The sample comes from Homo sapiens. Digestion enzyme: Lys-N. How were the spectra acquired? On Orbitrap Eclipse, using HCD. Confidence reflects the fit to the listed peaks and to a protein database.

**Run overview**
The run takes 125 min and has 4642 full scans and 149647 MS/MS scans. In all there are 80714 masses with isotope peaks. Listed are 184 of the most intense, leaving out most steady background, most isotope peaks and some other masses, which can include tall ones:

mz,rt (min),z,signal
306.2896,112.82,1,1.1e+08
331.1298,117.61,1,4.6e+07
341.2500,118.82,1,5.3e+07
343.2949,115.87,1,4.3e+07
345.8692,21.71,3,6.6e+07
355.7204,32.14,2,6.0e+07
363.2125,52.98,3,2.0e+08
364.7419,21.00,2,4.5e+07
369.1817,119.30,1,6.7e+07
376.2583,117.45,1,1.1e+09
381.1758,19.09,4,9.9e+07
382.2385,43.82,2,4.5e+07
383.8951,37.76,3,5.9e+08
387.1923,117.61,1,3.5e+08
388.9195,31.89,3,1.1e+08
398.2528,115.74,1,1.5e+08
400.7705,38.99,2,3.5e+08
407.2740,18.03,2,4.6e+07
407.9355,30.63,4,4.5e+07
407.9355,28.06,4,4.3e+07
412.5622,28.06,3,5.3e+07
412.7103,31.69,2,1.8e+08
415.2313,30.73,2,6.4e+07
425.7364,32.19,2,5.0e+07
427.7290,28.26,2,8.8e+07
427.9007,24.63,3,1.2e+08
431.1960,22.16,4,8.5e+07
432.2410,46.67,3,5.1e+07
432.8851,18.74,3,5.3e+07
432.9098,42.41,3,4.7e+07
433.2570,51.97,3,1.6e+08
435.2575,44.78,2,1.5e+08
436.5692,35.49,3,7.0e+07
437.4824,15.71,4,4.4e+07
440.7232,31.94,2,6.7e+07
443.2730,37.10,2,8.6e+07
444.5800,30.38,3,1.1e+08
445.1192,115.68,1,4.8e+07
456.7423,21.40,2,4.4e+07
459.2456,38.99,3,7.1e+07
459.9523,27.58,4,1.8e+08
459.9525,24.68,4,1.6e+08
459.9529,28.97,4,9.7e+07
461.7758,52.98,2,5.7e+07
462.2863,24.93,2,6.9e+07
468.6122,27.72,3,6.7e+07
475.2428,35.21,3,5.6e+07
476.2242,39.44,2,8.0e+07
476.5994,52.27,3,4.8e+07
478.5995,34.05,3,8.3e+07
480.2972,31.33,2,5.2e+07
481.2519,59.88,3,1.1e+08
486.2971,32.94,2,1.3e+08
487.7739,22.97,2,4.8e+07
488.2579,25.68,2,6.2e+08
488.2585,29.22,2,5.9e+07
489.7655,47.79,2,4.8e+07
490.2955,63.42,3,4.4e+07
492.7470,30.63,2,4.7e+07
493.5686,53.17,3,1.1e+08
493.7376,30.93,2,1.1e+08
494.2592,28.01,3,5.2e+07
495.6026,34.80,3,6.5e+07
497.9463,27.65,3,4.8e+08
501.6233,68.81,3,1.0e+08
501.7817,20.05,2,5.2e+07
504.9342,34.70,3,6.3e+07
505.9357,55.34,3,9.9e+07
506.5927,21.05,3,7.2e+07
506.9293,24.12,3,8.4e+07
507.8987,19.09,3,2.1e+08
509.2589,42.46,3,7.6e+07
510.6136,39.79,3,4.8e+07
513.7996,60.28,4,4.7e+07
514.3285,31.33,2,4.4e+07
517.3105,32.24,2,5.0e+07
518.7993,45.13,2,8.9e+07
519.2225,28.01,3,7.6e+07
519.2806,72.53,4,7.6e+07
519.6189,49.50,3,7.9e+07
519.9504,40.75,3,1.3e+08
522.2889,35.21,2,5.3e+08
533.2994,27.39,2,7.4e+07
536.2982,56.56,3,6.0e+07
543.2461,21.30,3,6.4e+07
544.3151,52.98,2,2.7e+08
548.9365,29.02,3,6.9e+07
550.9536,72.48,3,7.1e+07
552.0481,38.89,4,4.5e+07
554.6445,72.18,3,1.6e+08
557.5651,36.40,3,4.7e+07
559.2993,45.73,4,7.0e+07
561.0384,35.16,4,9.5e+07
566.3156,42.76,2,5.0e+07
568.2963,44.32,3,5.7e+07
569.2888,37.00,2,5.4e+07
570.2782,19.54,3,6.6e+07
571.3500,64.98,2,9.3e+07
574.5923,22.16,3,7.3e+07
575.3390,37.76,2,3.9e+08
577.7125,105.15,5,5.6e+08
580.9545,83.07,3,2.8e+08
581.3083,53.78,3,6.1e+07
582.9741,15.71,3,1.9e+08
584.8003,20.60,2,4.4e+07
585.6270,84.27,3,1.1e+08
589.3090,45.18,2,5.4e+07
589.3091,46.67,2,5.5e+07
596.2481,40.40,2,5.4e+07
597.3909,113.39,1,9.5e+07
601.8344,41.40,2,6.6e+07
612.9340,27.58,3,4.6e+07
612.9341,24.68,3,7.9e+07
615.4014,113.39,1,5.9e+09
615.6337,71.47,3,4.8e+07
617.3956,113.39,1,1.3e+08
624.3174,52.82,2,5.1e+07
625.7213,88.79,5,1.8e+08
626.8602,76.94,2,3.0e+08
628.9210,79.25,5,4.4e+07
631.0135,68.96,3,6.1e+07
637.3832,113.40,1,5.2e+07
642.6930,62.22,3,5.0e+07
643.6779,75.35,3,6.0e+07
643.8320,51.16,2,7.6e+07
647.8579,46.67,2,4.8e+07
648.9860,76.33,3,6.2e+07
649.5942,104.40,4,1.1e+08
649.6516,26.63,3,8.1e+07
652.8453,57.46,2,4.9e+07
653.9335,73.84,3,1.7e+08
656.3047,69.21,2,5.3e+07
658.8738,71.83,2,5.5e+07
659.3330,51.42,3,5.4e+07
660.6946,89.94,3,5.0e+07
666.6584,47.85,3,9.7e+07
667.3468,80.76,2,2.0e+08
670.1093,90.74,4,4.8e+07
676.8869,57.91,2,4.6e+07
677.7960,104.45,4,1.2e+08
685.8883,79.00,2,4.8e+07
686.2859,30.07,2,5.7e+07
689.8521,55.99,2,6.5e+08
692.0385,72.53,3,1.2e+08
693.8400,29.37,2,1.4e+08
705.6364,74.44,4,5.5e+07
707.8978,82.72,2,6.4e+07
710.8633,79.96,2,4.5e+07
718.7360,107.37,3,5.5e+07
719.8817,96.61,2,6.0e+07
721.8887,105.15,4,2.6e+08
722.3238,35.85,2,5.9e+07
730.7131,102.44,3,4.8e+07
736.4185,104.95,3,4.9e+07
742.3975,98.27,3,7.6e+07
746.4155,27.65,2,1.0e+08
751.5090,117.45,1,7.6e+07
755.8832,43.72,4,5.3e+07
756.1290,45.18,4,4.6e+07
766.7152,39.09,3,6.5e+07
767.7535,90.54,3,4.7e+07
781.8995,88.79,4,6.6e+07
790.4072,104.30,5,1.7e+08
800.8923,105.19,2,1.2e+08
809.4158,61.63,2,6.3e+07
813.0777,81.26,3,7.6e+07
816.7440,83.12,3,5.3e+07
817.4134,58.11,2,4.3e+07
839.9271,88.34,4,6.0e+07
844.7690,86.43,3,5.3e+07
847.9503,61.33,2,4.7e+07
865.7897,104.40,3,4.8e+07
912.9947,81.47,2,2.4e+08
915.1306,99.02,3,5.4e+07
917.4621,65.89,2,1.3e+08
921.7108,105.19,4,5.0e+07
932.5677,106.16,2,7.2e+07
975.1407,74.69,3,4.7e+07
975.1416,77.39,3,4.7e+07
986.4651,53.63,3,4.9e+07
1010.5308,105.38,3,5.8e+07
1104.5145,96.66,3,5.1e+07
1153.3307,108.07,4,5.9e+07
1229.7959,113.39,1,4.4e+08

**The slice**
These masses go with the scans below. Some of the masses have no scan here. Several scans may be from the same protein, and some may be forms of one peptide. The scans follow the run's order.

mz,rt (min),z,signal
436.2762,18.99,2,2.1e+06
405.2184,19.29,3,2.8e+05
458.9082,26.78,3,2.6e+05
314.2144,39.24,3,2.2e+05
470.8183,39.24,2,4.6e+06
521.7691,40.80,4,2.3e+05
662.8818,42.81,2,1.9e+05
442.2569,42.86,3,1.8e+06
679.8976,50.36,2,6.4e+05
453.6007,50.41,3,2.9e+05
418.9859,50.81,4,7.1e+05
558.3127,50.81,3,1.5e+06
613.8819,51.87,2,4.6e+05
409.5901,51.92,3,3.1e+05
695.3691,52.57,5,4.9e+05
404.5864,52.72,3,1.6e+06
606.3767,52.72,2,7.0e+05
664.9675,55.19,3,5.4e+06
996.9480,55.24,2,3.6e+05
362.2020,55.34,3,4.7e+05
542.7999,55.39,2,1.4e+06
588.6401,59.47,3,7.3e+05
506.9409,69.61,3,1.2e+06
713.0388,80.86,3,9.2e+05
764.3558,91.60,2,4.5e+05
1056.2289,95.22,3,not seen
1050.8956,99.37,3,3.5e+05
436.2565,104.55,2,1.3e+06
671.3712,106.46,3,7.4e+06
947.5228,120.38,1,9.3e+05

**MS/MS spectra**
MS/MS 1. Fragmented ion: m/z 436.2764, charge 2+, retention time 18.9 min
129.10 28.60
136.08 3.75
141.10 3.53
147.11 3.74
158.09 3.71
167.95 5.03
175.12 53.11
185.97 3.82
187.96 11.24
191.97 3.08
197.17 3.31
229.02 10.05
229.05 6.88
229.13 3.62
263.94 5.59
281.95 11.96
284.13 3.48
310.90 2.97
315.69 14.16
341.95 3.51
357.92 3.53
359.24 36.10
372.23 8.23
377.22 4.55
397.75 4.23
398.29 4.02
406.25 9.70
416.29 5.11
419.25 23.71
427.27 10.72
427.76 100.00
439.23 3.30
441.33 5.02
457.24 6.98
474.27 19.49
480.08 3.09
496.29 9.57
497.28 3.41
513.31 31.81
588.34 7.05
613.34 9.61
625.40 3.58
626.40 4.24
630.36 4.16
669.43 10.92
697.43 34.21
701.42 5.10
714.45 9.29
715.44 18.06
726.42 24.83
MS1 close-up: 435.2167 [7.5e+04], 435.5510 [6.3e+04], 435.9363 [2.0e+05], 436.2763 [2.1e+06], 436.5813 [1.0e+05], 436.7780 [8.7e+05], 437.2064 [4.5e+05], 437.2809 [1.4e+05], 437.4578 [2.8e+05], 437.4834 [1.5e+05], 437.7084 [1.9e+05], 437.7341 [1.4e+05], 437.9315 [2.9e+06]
Identified fragments: y1-NH3 158.09, y1 175.12, y2-NH3 229.13, y5(2+) 315.69, y3 359.24, y6(2+) 372.23, b3 398.29, p-H2O(2+) 427.27, p-NH3(2+) 427.76, y4-NH3 457.24, y4 474.27, b4-NH3 496.29, b4 513.31, y5-NH3 613.34, b5 626.40, y5 630.36, b6 697.43, y6-NH3 726.42
Match: KLRDIAR (secure)

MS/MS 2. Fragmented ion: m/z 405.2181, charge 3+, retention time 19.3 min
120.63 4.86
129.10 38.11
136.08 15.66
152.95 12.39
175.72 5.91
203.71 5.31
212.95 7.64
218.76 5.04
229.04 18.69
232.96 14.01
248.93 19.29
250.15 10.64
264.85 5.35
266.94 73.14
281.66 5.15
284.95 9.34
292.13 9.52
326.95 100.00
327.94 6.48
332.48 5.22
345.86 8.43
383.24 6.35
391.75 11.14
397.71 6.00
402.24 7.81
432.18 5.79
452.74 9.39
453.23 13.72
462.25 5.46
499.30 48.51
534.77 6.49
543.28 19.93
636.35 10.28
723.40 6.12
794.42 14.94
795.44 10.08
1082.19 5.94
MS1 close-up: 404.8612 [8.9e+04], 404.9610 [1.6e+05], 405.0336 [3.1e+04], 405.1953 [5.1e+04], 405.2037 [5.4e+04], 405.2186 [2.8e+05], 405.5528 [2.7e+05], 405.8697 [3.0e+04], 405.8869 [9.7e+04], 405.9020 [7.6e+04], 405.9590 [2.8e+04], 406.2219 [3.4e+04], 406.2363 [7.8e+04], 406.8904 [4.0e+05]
Identified fragments: immonium Y 136.08, y4(2+) 250.15, y7(2+) 397.71, y3 402.24, y8-H2O(2+) 452.74, y8-NH3(2+) 453.23, y4 499.30, y9(2+) 543.28, y5 636.35, y7 794.42
Match: KYQASHPNLR (secure)

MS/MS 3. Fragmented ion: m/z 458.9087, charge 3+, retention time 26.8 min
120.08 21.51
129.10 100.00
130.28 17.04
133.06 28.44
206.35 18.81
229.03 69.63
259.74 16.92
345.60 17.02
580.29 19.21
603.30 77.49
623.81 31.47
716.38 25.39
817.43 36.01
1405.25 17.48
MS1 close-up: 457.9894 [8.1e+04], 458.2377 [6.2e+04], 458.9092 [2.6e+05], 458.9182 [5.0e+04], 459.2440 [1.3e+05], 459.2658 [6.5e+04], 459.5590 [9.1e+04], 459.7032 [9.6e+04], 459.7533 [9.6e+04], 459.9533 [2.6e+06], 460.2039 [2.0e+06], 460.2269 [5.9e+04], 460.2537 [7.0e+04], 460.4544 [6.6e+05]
Identified fragments: y10(2+) 580.29, y4 603.30, y11(2+) 623.81, y5 716.38, y6 817.43
Match: KSGGDLTLHYRQ (probable)

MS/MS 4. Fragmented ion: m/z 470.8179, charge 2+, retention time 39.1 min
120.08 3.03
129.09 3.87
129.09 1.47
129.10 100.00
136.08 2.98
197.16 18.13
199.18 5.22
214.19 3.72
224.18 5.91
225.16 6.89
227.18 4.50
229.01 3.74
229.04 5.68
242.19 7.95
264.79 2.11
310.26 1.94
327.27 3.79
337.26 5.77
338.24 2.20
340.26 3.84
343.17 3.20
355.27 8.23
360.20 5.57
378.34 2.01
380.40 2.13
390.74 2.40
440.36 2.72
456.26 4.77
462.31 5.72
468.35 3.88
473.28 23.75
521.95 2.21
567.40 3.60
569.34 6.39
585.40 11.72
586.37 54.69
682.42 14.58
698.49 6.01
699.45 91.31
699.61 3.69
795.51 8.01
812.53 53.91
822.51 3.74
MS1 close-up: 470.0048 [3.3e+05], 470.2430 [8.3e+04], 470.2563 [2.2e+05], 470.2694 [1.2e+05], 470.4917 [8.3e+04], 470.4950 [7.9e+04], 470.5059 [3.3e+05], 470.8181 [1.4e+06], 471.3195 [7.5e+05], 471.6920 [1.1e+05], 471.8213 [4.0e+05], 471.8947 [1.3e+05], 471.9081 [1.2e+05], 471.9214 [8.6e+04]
Identified fragments: int(LI-CO) 199.18, a2 214.19, b2-H2O 224.18, b2-NH3 225.16, int(LI) 227.18, b2 242.19, a3 327.27, b3-H2O 337.26, b3-NH3 338.24, int(LIL) 340.26, y3-NH3 343.17, b3 355.27, y3 360.20, a4 440.36, y4-NH3 456.26, p-NH3(2+) 462.31, b4 468.35, y4 473.28, y5-NH3 569.34, y5 586.37, y6-NH3 682.42, y6 699.45, y7-NH3 795.51, y7 812.53
Match: KLILIARN (secure)

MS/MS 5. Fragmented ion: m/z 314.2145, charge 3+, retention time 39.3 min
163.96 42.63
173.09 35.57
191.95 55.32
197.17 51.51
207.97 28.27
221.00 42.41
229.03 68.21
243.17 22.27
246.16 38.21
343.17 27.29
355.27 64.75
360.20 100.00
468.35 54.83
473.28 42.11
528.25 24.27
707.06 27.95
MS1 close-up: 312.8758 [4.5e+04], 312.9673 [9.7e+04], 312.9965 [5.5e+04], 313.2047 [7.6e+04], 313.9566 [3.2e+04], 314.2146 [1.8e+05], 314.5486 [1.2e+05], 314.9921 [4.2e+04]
The same neutral mass as scan 4, at another charge and at about the same time. Recurring here: that scan's b3, b4, y3 and y4.
Identified fragments: y3-NH3 343.17, b3 355.27, y3 360.20, b4 468.35, y4 473.28
Match: KLILIARN (probable)

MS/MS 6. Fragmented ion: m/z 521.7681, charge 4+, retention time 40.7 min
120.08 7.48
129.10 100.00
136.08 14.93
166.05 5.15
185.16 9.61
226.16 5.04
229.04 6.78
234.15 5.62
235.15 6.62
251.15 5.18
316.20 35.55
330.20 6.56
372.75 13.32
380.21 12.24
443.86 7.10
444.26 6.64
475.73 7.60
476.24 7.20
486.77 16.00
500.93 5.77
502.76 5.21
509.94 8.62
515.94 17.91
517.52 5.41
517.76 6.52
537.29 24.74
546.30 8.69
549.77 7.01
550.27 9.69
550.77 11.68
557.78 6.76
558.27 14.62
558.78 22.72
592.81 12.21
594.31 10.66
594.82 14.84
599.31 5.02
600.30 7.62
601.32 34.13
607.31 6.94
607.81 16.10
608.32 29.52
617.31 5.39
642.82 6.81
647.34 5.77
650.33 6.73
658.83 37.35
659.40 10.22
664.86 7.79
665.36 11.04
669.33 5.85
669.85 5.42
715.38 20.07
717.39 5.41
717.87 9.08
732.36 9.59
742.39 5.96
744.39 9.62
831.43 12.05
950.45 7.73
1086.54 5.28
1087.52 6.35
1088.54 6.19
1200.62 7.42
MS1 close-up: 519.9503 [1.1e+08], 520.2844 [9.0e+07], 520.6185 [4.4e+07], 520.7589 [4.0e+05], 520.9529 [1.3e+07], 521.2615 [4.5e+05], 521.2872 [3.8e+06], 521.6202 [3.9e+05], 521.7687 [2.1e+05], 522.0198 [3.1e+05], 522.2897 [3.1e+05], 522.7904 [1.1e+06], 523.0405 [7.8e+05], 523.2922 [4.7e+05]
Identified fragments: immonium Y 136.08, y7(2+) 475.73, p-NH3(4+) 517.52, b10-NH3(2+) 607.81, y10(2+) 669.33, y7 950.45, y8 1087.52, y9 1200.62
Match: KYLDNIHLHPEEEKYR (favoured)

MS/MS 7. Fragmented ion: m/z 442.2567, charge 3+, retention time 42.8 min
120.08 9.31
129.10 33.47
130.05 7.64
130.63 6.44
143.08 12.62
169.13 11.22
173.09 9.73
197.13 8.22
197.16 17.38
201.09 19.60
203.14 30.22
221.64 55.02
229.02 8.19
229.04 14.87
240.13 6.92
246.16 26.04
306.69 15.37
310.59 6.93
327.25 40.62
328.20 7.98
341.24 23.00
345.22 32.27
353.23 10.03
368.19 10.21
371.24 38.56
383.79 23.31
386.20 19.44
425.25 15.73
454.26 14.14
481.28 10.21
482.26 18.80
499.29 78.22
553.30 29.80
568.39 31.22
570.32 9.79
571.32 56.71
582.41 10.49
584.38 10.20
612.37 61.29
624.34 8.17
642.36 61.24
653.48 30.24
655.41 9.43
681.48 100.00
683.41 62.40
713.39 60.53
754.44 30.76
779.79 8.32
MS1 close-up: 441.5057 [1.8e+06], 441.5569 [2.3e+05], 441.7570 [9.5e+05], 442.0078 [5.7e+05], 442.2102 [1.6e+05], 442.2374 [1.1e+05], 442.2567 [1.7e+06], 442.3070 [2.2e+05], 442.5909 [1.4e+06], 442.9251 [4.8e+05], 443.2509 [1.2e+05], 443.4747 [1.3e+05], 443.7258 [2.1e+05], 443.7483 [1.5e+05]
Identified fragments: int(AA) 143.08, int(PV-CO) 169.13, int(AE-CO) 173.09, int(PV) 197.13, int(AE) 201.09, y4(2+) 221.64, b2-H2O 240.13, y2 246.16, b5(2+) 306.69, y3-NH3 328.20, y3 345.22, int(PVR) 353.23, b3-H2O 368.19, b3 386.20, y4-NH3 425.25, b4-H2O 481.28, b4-NH3 482.26, b4 499.29, y5-H2O 553.30, y5 571.32, a5 584.38, b5 612.37, y6-H2O 624.34, y6 642.36, a6 655.41, b6 683.41, y7 713.39, b7 754.44
Match: KEQLLAAEPVRA (secure)

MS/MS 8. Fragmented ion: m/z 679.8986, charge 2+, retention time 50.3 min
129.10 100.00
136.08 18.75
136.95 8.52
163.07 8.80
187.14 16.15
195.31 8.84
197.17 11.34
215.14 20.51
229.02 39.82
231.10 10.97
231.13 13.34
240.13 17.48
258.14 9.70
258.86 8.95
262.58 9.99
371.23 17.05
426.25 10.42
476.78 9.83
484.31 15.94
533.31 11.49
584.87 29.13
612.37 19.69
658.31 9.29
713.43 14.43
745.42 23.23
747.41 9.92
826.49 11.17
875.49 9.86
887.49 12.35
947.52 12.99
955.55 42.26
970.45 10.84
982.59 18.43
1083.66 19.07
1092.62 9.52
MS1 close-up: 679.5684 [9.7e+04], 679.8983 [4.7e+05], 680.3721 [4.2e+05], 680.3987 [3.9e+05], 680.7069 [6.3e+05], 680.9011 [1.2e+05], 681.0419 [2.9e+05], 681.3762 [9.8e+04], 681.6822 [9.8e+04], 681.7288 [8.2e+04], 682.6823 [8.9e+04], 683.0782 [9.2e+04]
Identified fragments: y2 163.07, b2-H2O 240.13, b2 258.14, b3 371.23, b7-H2O(2+) 426.25, b4 484.31, b9-H2O(2+) 533.31, b5 612.37, y8 875.49, b8 982.59, b9 1083.66
Match: KELIQKELTIGS (secure)

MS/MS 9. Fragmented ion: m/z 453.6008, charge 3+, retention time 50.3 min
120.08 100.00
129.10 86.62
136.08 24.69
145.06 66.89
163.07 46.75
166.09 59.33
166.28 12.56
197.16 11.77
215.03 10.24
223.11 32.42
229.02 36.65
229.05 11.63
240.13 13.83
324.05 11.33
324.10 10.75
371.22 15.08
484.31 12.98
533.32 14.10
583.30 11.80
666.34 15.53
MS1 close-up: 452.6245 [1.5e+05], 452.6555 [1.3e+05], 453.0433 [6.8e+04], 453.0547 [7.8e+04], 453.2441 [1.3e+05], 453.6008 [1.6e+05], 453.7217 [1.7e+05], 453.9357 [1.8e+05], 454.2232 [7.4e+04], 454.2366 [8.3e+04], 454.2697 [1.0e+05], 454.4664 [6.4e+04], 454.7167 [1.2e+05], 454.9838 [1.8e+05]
Same neutral mass as scan 8, in a different charge state and at about the same time. Recurring here: that scan's b3, b4 and y2.
Identified fragments: y2-H2O 145.06, y2 163.07, b2-H2O 240.13, b3 371.22, b4 484.31, b9-H2O(2+) 533.32
Match: KELIQKELTIGS (probable)

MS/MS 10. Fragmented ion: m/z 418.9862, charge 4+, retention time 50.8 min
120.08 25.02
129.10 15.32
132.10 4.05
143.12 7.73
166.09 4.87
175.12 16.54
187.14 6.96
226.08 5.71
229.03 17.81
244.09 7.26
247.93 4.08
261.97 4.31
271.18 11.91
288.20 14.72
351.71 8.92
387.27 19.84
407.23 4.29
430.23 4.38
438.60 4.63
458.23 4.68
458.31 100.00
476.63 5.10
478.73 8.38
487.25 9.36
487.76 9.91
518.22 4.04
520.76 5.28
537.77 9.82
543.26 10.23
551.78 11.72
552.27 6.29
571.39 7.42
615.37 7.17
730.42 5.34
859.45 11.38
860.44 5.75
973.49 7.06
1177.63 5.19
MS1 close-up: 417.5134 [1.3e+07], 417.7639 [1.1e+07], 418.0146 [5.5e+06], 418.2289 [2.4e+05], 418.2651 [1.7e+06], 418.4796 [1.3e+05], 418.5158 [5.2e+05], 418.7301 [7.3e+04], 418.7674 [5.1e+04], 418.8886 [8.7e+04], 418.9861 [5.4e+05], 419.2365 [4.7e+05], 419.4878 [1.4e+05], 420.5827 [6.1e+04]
Identified fragments: y1 175.12, int(EN-H2O) 226.08, int(EN) 244.09, y2-NH3 271.18, y2 288.20, y3 387.27, b8(2+) 430.23, y4 458.31, b9-NH3(2+) 478.73, b9(2+) 487.25, b9(2+) 13C 487.76, b10-NH3(2+) 543.26, b10(2+) 551.78, y5 571.39, b7 730.42, b8 859.45, b9 973.49
Match: KGKESSIENEIAVLR (secure)

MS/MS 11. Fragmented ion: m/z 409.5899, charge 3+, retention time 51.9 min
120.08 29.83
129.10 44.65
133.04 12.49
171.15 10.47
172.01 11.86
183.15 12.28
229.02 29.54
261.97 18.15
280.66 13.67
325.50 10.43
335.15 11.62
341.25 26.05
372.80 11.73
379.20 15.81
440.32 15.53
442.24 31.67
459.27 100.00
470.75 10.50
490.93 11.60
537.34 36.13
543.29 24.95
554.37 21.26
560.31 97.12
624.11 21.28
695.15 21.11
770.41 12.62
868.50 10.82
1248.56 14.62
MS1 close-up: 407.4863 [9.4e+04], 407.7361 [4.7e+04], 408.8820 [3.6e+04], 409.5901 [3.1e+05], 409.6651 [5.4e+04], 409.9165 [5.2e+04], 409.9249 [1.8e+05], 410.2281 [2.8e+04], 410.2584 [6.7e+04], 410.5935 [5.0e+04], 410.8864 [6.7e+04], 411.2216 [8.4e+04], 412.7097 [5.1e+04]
Identified fragments: y5(2+) 280.66, b3 341.25, b4 440.32, y4-NH3 442.24, y4 459.27, b5-NH3 537.34, y5-NH3 543.29, b5 554.37, y5 560.31, y8-H2O 868.50
Match: KIVVNLTGRLN (secure)

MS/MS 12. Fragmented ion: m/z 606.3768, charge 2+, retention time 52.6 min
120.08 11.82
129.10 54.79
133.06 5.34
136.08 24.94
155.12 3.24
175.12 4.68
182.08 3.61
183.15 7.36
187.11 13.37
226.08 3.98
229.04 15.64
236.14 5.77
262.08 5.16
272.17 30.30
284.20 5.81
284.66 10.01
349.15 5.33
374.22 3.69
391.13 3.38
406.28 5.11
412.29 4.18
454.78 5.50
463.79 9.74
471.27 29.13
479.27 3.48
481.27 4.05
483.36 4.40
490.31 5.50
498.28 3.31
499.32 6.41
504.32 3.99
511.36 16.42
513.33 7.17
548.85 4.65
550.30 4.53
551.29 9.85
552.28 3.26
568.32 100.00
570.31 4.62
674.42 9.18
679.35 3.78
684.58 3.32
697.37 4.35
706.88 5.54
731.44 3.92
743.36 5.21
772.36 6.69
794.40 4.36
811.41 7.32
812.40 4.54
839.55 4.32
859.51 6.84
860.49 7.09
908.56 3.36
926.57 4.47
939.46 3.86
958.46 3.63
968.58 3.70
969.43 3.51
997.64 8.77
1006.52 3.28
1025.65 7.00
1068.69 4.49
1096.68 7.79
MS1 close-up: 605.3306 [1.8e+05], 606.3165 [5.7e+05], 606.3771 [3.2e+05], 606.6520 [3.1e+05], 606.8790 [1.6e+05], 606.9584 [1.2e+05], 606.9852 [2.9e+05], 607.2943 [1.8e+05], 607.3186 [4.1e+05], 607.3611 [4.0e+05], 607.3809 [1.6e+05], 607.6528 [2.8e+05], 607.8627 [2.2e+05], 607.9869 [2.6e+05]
Identified fragments: y2 187.11, b8-H2O(2+) 454.78, b8(2+) 463.79, b9-H2O(2+) 504.32, b9(2+) 513.33, b10(2+) 548.85, b7 839.55, b8-H2O 908.56, b8 926.57, b9 1025.65, a10 1068.69, b10 1096.68
Match: KLRQSLLSVAP (probable)

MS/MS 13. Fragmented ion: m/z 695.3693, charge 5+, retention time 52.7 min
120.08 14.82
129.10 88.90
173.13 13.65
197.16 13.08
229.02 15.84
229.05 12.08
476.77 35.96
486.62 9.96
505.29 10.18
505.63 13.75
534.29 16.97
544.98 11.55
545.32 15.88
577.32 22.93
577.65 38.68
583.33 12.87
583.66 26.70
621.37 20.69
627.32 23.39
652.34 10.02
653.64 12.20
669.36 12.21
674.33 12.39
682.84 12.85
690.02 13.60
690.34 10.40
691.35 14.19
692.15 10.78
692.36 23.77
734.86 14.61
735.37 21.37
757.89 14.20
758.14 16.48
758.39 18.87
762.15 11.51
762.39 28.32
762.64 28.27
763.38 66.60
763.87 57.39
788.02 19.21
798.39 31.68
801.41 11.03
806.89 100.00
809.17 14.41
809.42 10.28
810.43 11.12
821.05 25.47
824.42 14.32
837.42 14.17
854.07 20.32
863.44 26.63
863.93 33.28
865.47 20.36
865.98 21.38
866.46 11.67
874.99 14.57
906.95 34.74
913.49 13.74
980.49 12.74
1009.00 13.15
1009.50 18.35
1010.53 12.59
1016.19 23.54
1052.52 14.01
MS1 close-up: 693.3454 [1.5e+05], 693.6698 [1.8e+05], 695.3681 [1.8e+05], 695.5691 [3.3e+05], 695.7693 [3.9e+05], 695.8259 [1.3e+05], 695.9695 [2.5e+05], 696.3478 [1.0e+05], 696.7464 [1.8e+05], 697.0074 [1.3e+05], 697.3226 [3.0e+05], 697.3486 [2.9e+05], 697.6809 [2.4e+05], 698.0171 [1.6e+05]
Identified fragments: immonium F 120.08, y8(2+) 476.77, b14(3+) 505.29, b14(3+) 13C 505.63, y9(2+) 534.29, b16(3+) 583.33, b16(3+) 13C 583.66, b11(2+) 621.37, y11(2+) 627.32, y12-NH3(2+) 682.84, y12(2+) 691.35, y14(2+) 763.38, y15-NH3(2+) 798.39, y15(2+) 806.89, y16(2+) 863.44, y16(2+) 13C 863.93, b16-H2O(2+) 865.47, y17(2+) 906.95, y18(2+) 980.49, y19(2+) 1009.00, y19(2+) 13C 1009.50, y20(2+) 1052.52
Match: KISVPPVRNLHQSGFSLSGSQADDHIARRTAQ (probable)

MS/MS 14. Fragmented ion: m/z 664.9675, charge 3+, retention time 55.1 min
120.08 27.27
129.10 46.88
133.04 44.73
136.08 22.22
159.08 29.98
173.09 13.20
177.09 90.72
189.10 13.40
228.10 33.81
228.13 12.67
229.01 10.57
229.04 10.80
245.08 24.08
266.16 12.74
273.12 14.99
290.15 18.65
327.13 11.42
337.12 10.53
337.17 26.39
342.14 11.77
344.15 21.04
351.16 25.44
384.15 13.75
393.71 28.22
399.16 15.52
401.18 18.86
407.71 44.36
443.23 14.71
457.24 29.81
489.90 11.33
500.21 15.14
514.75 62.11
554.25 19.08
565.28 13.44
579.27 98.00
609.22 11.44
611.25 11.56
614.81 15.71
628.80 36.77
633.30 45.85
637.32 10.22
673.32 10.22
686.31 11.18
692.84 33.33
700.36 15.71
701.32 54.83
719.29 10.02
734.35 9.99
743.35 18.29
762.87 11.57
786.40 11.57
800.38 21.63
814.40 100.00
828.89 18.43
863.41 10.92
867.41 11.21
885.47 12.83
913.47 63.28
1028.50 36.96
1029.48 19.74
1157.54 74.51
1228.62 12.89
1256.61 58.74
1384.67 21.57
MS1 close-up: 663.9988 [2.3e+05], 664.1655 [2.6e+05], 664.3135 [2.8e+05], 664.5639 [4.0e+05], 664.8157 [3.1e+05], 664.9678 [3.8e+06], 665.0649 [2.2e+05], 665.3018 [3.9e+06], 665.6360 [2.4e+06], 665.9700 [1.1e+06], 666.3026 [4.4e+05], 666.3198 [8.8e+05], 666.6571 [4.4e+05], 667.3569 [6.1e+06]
Identified fragments: immonium F 120.08, immonium C(cam) 133.04, y2-H2O 159.08, y2 177.09, int(VQ) 228.13, int(DE) 245.08, b2 266.16, int(TGGG) 273.12, y3 337.12, int(VDE) 344.15, b6(2+) 351.16, b7(2+) 407.71, b8(2+) 457.24, b9(2+) 514.75, b5 554.25, b10(2+) 579.27, y7 609.22, b11(2+) 628.80, b12(2+) 692.84, b6 701.32, y8-H2O 719.29, b13-H2O(2+) 734.35, b13(2+) 743.35, b14-H2O(2+) 762.87, b15(2+) 800.38, b7 814.40, b16(2+) 828.89, a8 885.47, b8 913.47, b9 1028.50, b10 1157.54, b11 1256.61, b12 1384.67
Match: KHGC(cam)AFLVDEVQTGGGC(cam)TG (secure)

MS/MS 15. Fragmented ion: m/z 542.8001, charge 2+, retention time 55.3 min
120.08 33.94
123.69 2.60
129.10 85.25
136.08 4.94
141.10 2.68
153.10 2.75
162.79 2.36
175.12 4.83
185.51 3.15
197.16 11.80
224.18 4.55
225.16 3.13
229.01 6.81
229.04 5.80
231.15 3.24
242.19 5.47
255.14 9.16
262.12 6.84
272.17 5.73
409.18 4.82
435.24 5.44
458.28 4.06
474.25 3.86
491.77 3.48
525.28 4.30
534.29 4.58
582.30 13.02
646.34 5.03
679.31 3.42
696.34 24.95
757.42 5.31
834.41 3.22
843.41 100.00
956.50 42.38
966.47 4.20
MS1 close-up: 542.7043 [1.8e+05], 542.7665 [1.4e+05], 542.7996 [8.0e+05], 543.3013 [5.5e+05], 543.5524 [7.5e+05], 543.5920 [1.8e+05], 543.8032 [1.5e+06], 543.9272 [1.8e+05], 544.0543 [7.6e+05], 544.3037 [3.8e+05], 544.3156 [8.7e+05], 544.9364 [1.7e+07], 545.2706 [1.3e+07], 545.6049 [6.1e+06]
Identified fragments: immonium F 120.08, immonium Y 136.08, y1 175.12, b2-H2O 224.18, b2-NH3 225.16, b2 242.19, y2-NH3 255.14, int(FN) 262.12, y2 272.17, int(FNF) 409.18, y3 435.24, p-NH3(2+) 534.29, y4 582.30, y5-NH3 679.31, y5 696.34, y6 843.41, y7 956.50
Match: KIFNFYPR (secure)

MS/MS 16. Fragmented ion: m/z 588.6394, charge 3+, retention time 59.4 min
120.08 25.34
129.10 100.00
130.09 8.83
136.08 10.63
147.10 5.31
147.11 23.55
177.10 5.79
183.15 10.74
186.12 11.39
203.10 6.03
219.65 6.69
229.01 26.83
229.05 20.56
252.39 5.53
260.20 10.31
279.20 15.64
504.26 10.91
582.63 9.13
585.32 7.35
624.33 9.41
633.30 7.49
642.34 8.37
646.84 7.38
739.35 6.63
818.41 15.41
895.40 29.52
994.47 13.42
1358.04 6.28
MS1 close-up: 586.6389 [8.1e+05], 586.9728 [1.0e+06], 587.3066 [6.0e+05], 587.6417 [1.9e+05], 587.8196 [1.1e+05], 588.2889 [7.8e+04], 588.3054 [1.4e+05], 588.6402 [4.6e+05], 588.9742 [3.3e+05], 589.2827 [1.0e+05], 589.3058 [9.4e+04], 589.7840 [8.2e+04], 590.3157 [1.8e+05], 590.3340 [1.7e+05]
Identified fragments: immonium F 120.08, y1-H2O 129.10, y1-NH3 130.09, y1 147.11, int(GK) 186.12, y2 260.20, y4 504.26, p-H2O(3+) 582.63, b5 585.32, b6-H2O 624.33, y5 633.30, b6 642.34, y11(2+) 646.84, y14(2+) 818.41, y7 895.40, y8 994.47
Match: KVEDLGKVDFEDEIK (secure)

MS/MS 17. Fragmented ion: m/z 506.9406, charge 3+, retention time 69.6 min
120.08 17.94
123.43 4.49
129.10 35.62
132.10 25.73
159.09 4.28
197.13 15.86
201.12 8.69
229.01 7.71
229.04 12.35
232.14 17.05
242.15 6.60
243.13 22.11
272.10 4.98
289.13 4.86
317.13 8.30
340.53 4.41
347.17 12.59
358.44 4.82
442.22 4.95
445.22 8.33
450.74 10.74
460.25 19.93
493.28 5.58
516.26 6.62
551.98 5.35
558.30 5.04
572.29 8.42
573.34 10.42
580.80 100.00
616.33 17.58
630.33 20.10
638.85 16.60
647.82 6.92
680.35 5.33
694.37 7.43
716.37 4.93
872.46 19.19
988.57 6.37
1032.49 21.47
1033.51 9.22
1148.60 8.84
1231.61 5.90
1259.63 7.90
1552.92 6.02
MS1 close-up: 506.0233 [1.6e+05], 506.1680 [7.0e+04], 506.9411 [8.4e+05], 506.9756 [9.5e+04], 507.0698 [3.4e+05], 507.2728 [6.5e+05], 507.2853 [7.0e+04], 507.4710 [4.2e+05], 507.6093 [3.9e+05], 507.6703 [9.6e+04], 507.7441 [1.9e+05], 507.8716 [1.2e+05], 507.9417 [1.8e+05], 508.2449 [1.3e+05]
Identified fragments: immonium F 120.08, y1 132.10, y2-H2O 242.15, y2-NH3 243.13, b2-NH3 272.10, b2 289.13, int(C(cam)GV) 317.13, b4 445.22, int(PRFD) 516.26, b5 558.30, b10-NH3(2+) 572.29, b10(2+) 580.80, b11(2+) 630.33, b12(2+) 694.37
Match: KC(cam)GVISPRFDVQL (secure)

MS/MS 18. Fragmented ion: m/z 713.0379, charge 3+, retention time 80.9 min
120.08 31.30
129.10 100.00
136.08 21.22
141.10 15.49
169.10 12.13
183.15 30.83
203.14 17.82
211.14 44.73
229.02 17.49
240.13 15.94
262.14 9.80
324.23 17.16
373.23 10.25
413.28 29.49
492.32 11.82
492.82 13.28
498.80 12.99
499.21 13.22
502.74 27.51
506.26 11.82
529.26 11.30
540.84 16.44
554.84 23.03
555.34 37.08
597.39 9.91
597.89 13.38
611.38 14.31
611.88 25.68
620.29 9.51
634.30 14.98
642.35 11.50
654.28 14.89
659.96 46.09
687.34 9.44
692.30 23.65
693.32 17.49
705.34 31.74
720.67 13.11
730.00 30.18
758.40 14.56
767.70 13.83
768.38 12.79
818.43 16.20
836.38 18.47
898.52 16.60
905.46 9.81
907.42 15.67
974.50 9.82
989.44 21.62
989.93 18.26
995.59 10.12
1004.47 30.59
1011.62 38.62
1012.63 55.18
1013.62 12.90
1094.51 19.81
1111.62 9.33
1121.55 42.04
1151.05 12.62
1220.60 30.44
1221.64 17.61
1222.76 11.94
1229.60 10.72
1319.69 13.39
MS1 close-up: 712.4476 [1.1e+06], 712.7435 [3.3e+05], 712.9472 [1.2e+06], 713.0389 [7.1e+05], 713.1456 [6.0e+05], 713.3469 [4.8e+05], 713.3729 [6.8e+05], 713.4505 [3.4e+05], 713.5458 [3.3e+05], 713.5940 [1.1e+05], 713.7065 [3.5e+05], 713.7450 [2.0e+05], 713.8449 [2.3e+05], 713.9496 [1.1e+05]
Identified fragments: immonium F 120.08, b2-H2O 240.13, y6 634.30, y7-H2O 687.34, y7 705.34, b8 758.40, y8 818.43, b9 905.46, b10-H2O 974.50, b11 1121.55, b12 1220.60, b13 1319.69
Match: KETLGTGAFSEVVLAEEKATG (probable)

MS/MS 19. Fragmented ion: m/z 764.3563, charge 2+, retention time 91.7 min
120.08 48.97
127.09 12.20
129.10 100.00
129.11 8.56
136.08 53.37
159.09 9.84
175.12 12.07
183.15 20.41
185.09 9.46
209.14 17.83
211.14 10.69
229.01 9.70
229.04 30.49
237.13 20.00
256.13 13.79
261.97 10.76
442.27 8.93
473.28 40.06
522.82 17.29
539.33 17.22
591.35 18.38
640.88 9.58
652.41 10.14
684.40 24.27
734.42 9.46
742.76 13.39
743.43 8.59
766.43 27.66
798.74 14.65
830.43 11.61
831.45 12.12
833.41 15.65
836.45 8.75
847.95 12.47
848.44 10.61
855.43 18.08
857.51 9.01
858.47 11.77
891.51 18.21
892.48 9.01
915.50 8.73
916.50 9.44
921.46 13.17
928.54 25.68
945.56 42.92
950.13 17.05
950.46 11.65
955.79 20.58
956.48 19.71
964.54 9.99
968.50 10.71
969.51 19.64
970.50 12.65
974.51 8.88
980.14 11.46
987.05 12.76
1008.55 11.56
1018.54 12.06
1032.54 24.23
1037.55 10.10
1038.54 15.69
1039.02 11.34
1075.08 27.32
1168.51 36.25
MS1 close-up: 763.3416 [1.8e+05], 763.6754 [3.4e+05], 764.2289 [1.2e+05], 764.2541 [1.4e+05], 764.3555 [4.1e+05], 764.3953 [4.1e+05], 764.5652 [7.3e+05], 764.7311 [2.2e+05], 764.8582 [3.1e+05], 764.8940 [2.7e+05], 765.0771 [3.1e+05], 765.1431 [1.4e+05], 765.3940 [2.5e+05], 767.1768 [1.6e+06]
Identified fragments: immonium F 120.08, immonium Y 136.08, b2-NH3 211.14, b4 442.27, b7 833.41, b10 1168.51
Match: KVDVEFDYDGPLM (probable)

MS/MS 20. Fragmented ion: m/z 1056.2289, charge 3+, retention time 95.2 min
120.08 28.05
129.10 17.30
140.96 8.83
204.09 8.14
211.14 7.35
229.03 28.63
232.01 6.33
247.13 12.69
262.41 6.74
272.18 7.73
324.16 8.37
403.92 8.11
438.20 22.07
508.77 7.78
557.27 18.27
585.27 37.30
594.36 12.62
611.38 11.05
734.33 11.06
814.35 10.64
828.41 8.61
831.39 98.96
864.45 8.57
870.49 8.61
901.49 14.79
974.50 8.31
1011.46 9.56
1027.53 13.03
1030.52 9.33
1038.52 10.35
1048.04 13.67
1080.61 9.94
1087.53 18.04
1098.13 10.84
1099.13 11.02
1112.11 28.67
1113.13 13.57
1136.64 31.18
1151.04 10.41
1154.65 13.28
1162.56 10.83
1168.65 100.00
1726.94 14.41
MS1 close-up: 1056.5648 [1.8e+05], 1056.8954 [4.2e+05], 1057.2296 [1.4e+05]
Identified fragments: immonium F 120.08, int(LP) 211.14, y2 247.13, int(PPE) 324.16, int(PPEN) 438.20, int(PPENF) 585.27, b5-NH3 594.36, b5 611.38, y6 734.33, y7-NH3 814.35, y7 831.39, b20(2+) 1112.11, b21(2+) 1168.65
Match: KLIQQPQNASM(ox)FVNRPALGILPPENFVE (uncertain)

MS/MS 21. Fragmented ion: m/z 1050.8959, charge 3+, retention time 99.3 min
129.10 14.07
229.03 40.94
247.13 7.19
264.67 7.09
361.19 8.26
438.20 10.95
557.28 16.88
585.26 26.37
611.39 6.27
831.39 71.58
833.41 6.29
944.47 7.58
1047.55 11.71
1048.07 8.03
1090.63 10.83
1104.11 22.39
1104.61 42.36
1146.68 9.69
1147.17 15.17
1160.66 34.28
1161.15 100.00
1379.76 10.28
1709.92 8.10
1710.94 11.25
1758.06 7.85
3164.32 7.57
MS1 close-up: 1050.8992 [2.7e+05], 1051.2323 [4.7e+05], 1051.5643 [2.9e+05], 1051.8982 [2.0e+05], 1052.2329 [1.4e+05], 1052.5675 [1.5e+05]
Identified fragments: y2 247.13, int(FVN) 361.19, int(PPEN) 438.20, int(PPENF) 585.26, b5 611.39, y7 831.39, y8 944.47, b20(2+) 1104.11, b20(2+) 13C 1104.61, b21(2+) 1160.66
Match: KLIQQPQNASMFVNRPALGILPPENFVE (uncertain)

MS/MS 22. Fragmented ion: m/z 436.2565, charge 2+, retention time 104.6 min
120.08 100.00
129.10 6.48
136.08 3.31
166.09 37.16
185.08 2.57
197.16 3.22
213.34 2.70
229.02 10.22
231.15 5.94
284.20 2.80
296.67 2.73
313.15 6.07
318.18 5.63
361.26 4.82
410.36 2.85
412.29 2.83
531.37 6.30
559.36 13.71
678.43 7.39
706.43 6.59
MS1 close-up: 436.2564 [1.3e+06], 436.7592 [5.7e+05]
Identified fragments: immonium F 120.08, y1 166.09, int(ILG) 284.20, y2 313.15, int(LGF) 318.18, b4 412.29, a5 531.37, b5 559.36, a6 678.43, b6 706.43
Match: KILGFFF (favoured)

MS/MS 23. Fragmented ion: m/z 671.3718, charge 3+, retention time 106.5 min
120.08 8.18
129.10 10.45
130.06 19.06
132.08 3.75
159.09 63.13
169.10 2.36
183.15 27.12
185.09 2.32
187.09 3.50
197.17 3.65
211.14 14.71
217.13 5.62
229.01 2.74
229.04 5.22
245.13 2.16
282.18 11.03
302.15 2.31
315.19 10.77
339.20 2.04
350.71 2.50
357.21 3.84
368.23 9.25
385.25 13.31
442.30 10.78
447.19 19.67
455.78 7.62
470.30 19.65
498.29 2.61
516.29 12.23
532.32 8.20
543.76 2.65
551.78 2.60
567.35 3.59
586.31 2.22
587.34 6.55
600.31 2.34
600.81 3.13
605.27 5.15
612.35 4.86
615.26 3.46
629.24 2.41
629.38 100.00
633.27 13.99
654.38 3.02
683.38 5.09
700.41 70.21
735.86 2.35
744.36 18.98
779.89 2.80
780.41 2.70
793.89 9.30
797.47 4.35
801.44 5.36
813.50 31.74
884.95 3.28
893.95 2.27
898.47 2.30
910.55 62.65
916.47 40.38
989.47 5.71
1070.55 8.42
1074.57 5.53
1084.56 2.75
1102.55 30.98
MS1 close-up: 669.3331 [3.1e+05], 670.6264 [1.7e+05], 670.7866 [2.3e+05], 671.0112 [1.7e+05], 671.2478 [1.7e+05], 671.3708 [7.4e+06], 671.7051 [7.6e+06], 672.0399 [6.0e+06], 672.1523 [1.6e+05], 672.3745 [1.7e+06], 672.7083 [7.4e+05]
Identified fragments: immonium F 120.08, immonium W 159.09, int(AP) 169.10, int(IP-CO) 183.15, int(PS) 185.09, int(IP) 211.14, int(PF-CO) 217.13, int(PF) 245.13, int(PIA) 282.18, y5(2+) 315.19, b3-H2O 339.20, y6(2+) 350.71, b3 357.21, y3-NH3 368.23, y3 385.25, a4 442.30, int(PSFD) 447.19, y8(2+) 455.78, b4 470.30, int(PFPR) 498.29, y4 532.32, b9(2+) 551.78, b5 567.35, b10(2+) 600.31, b10(2+) 13C 600.81, y5-NH3 612.35, y5 629.38, int(PSFDW) 633.27, b6 654.38, y6-NH3 683.38, y6 700.41, b7 801.44, y7 813.50, b8-H2O 898.47, y8 910.55, b8 916.47, b9 1102.55
Match: KIDIPSFDWPIAPFPRL (secure)

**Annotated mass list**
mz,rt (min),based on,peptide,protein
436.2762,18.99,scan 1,KLRDIAR,ABAT
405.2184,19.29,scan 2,KYQASHPNLR,SNAP29
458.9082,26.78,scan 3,KSGGDLTLHYRQ,WDR48
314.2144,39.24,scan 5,KLILIARN,ABAT
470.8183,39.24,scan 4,KLILIARN,ABAT
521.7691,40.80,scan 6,KYLDNIHLHPEEEKYR (uncertain),"UBXN6, if the peptide is right"
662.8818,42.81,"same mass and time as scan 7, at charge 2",KEQLLAAEPVRA,UBXN6
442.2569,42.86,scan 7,KEQLLAAEPVRA,UBXN6
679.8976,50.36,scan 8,KELIQKELTIGS,S100A6
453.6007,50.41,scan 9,KELIQKELTIGS,S100A6
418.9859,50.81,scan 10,KGKESSIENEIAVLR,CAMK1D
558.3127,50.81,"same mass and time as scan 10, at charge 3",KGKESSIENEIAVLR,CAMK1D
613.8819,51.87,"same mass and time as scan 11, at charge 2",KIVVNLTGRLN,RPS15A
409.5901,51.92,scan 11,KIVVNLTGRLN,RPS15A
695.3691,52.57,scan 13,KISVPPVRNLHQSGFSLSGSQADDHIARRTAQ,DPYSL4
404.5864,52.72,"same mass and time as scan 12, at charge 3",KLRQSLLSVAP,ABAT
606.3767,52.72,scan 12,KLRQSLLSVAP,ABAT
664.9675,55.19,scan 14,KHGC(cam)AFLVDEVQTGGGC(cam)TG,ABAT
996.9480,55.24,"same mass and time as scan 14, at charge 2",KHGC(cam)AFLVDEVQTGGGC(cam)TG,ABAT
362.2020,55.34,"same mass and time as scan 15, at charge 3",KIFNFYPR,DPYSL4
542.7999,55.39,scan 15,KIFNFYPR,DPYSL4
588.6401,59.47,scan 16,KVEDLGKVDFEDEIK,WDR48
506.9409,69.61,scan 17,KC(cam)GVISPRFDVQL,RPS15A
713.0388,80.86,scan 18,KETLGTGAFSEVVLAEEKATG,CAMK1D
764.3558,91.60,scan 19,KVDVEFDYDGPLM,ABAT
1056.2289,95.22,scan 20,KLIQQPQNASM(ox)FVNRPALGILPPENFVE (uncertain),"ABAT, if the peptide is right"
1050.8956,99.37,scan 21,KLIQQPQNASMFVNRPALGILPPENFVE (uncertain),"ABAT, if the peptide is right"
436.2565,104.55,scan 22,KILGFFF (uncertain),"RPS15A, if the peptide is right"
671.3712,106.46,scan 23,KIDIPSFDWPIAPFPRL,ABAT
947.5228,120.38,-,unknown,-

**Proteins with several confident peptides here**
- Scans 1, 4, 5, 12, 14, 19 and 23: 6 peptides of 4-aminobutyrate aminotransferase, mitochondrial (ABAT, P80404). These scans cover residues 34-46, 142-152, 235-251, 311-336 and 452-459 of its 500 residues. Scans 20 and 21 may belong here too.
- Scans 3 and 16: 2 peptides of WD repeat-containing protein 48 (WDR48, Q8TAF3). These scans cover residues 394-408 and 663-674 of its 677 residues.
- Scans 10 and 18: 2 peptides of Calcium/calmodulin-dependent protein kinase type 1D (CAMK1D, Q8IU85). These scans cover residues 26-46 and 60-74 of its 385 residues.
- Scans 11 and 17: 2 peptides of Small ribosomal subunit protein uS8 (RPS15A, P62244). These scans cover residues 60-83 of its 130 residues. Scan 22 may belong here too.
- Scans 13 and 15: 2 peptides of Dihydropyrimidinase-related protein 4 (DPYSL4, O14531). These scans cover residues 390-397 and 525-556 of its 572 residues.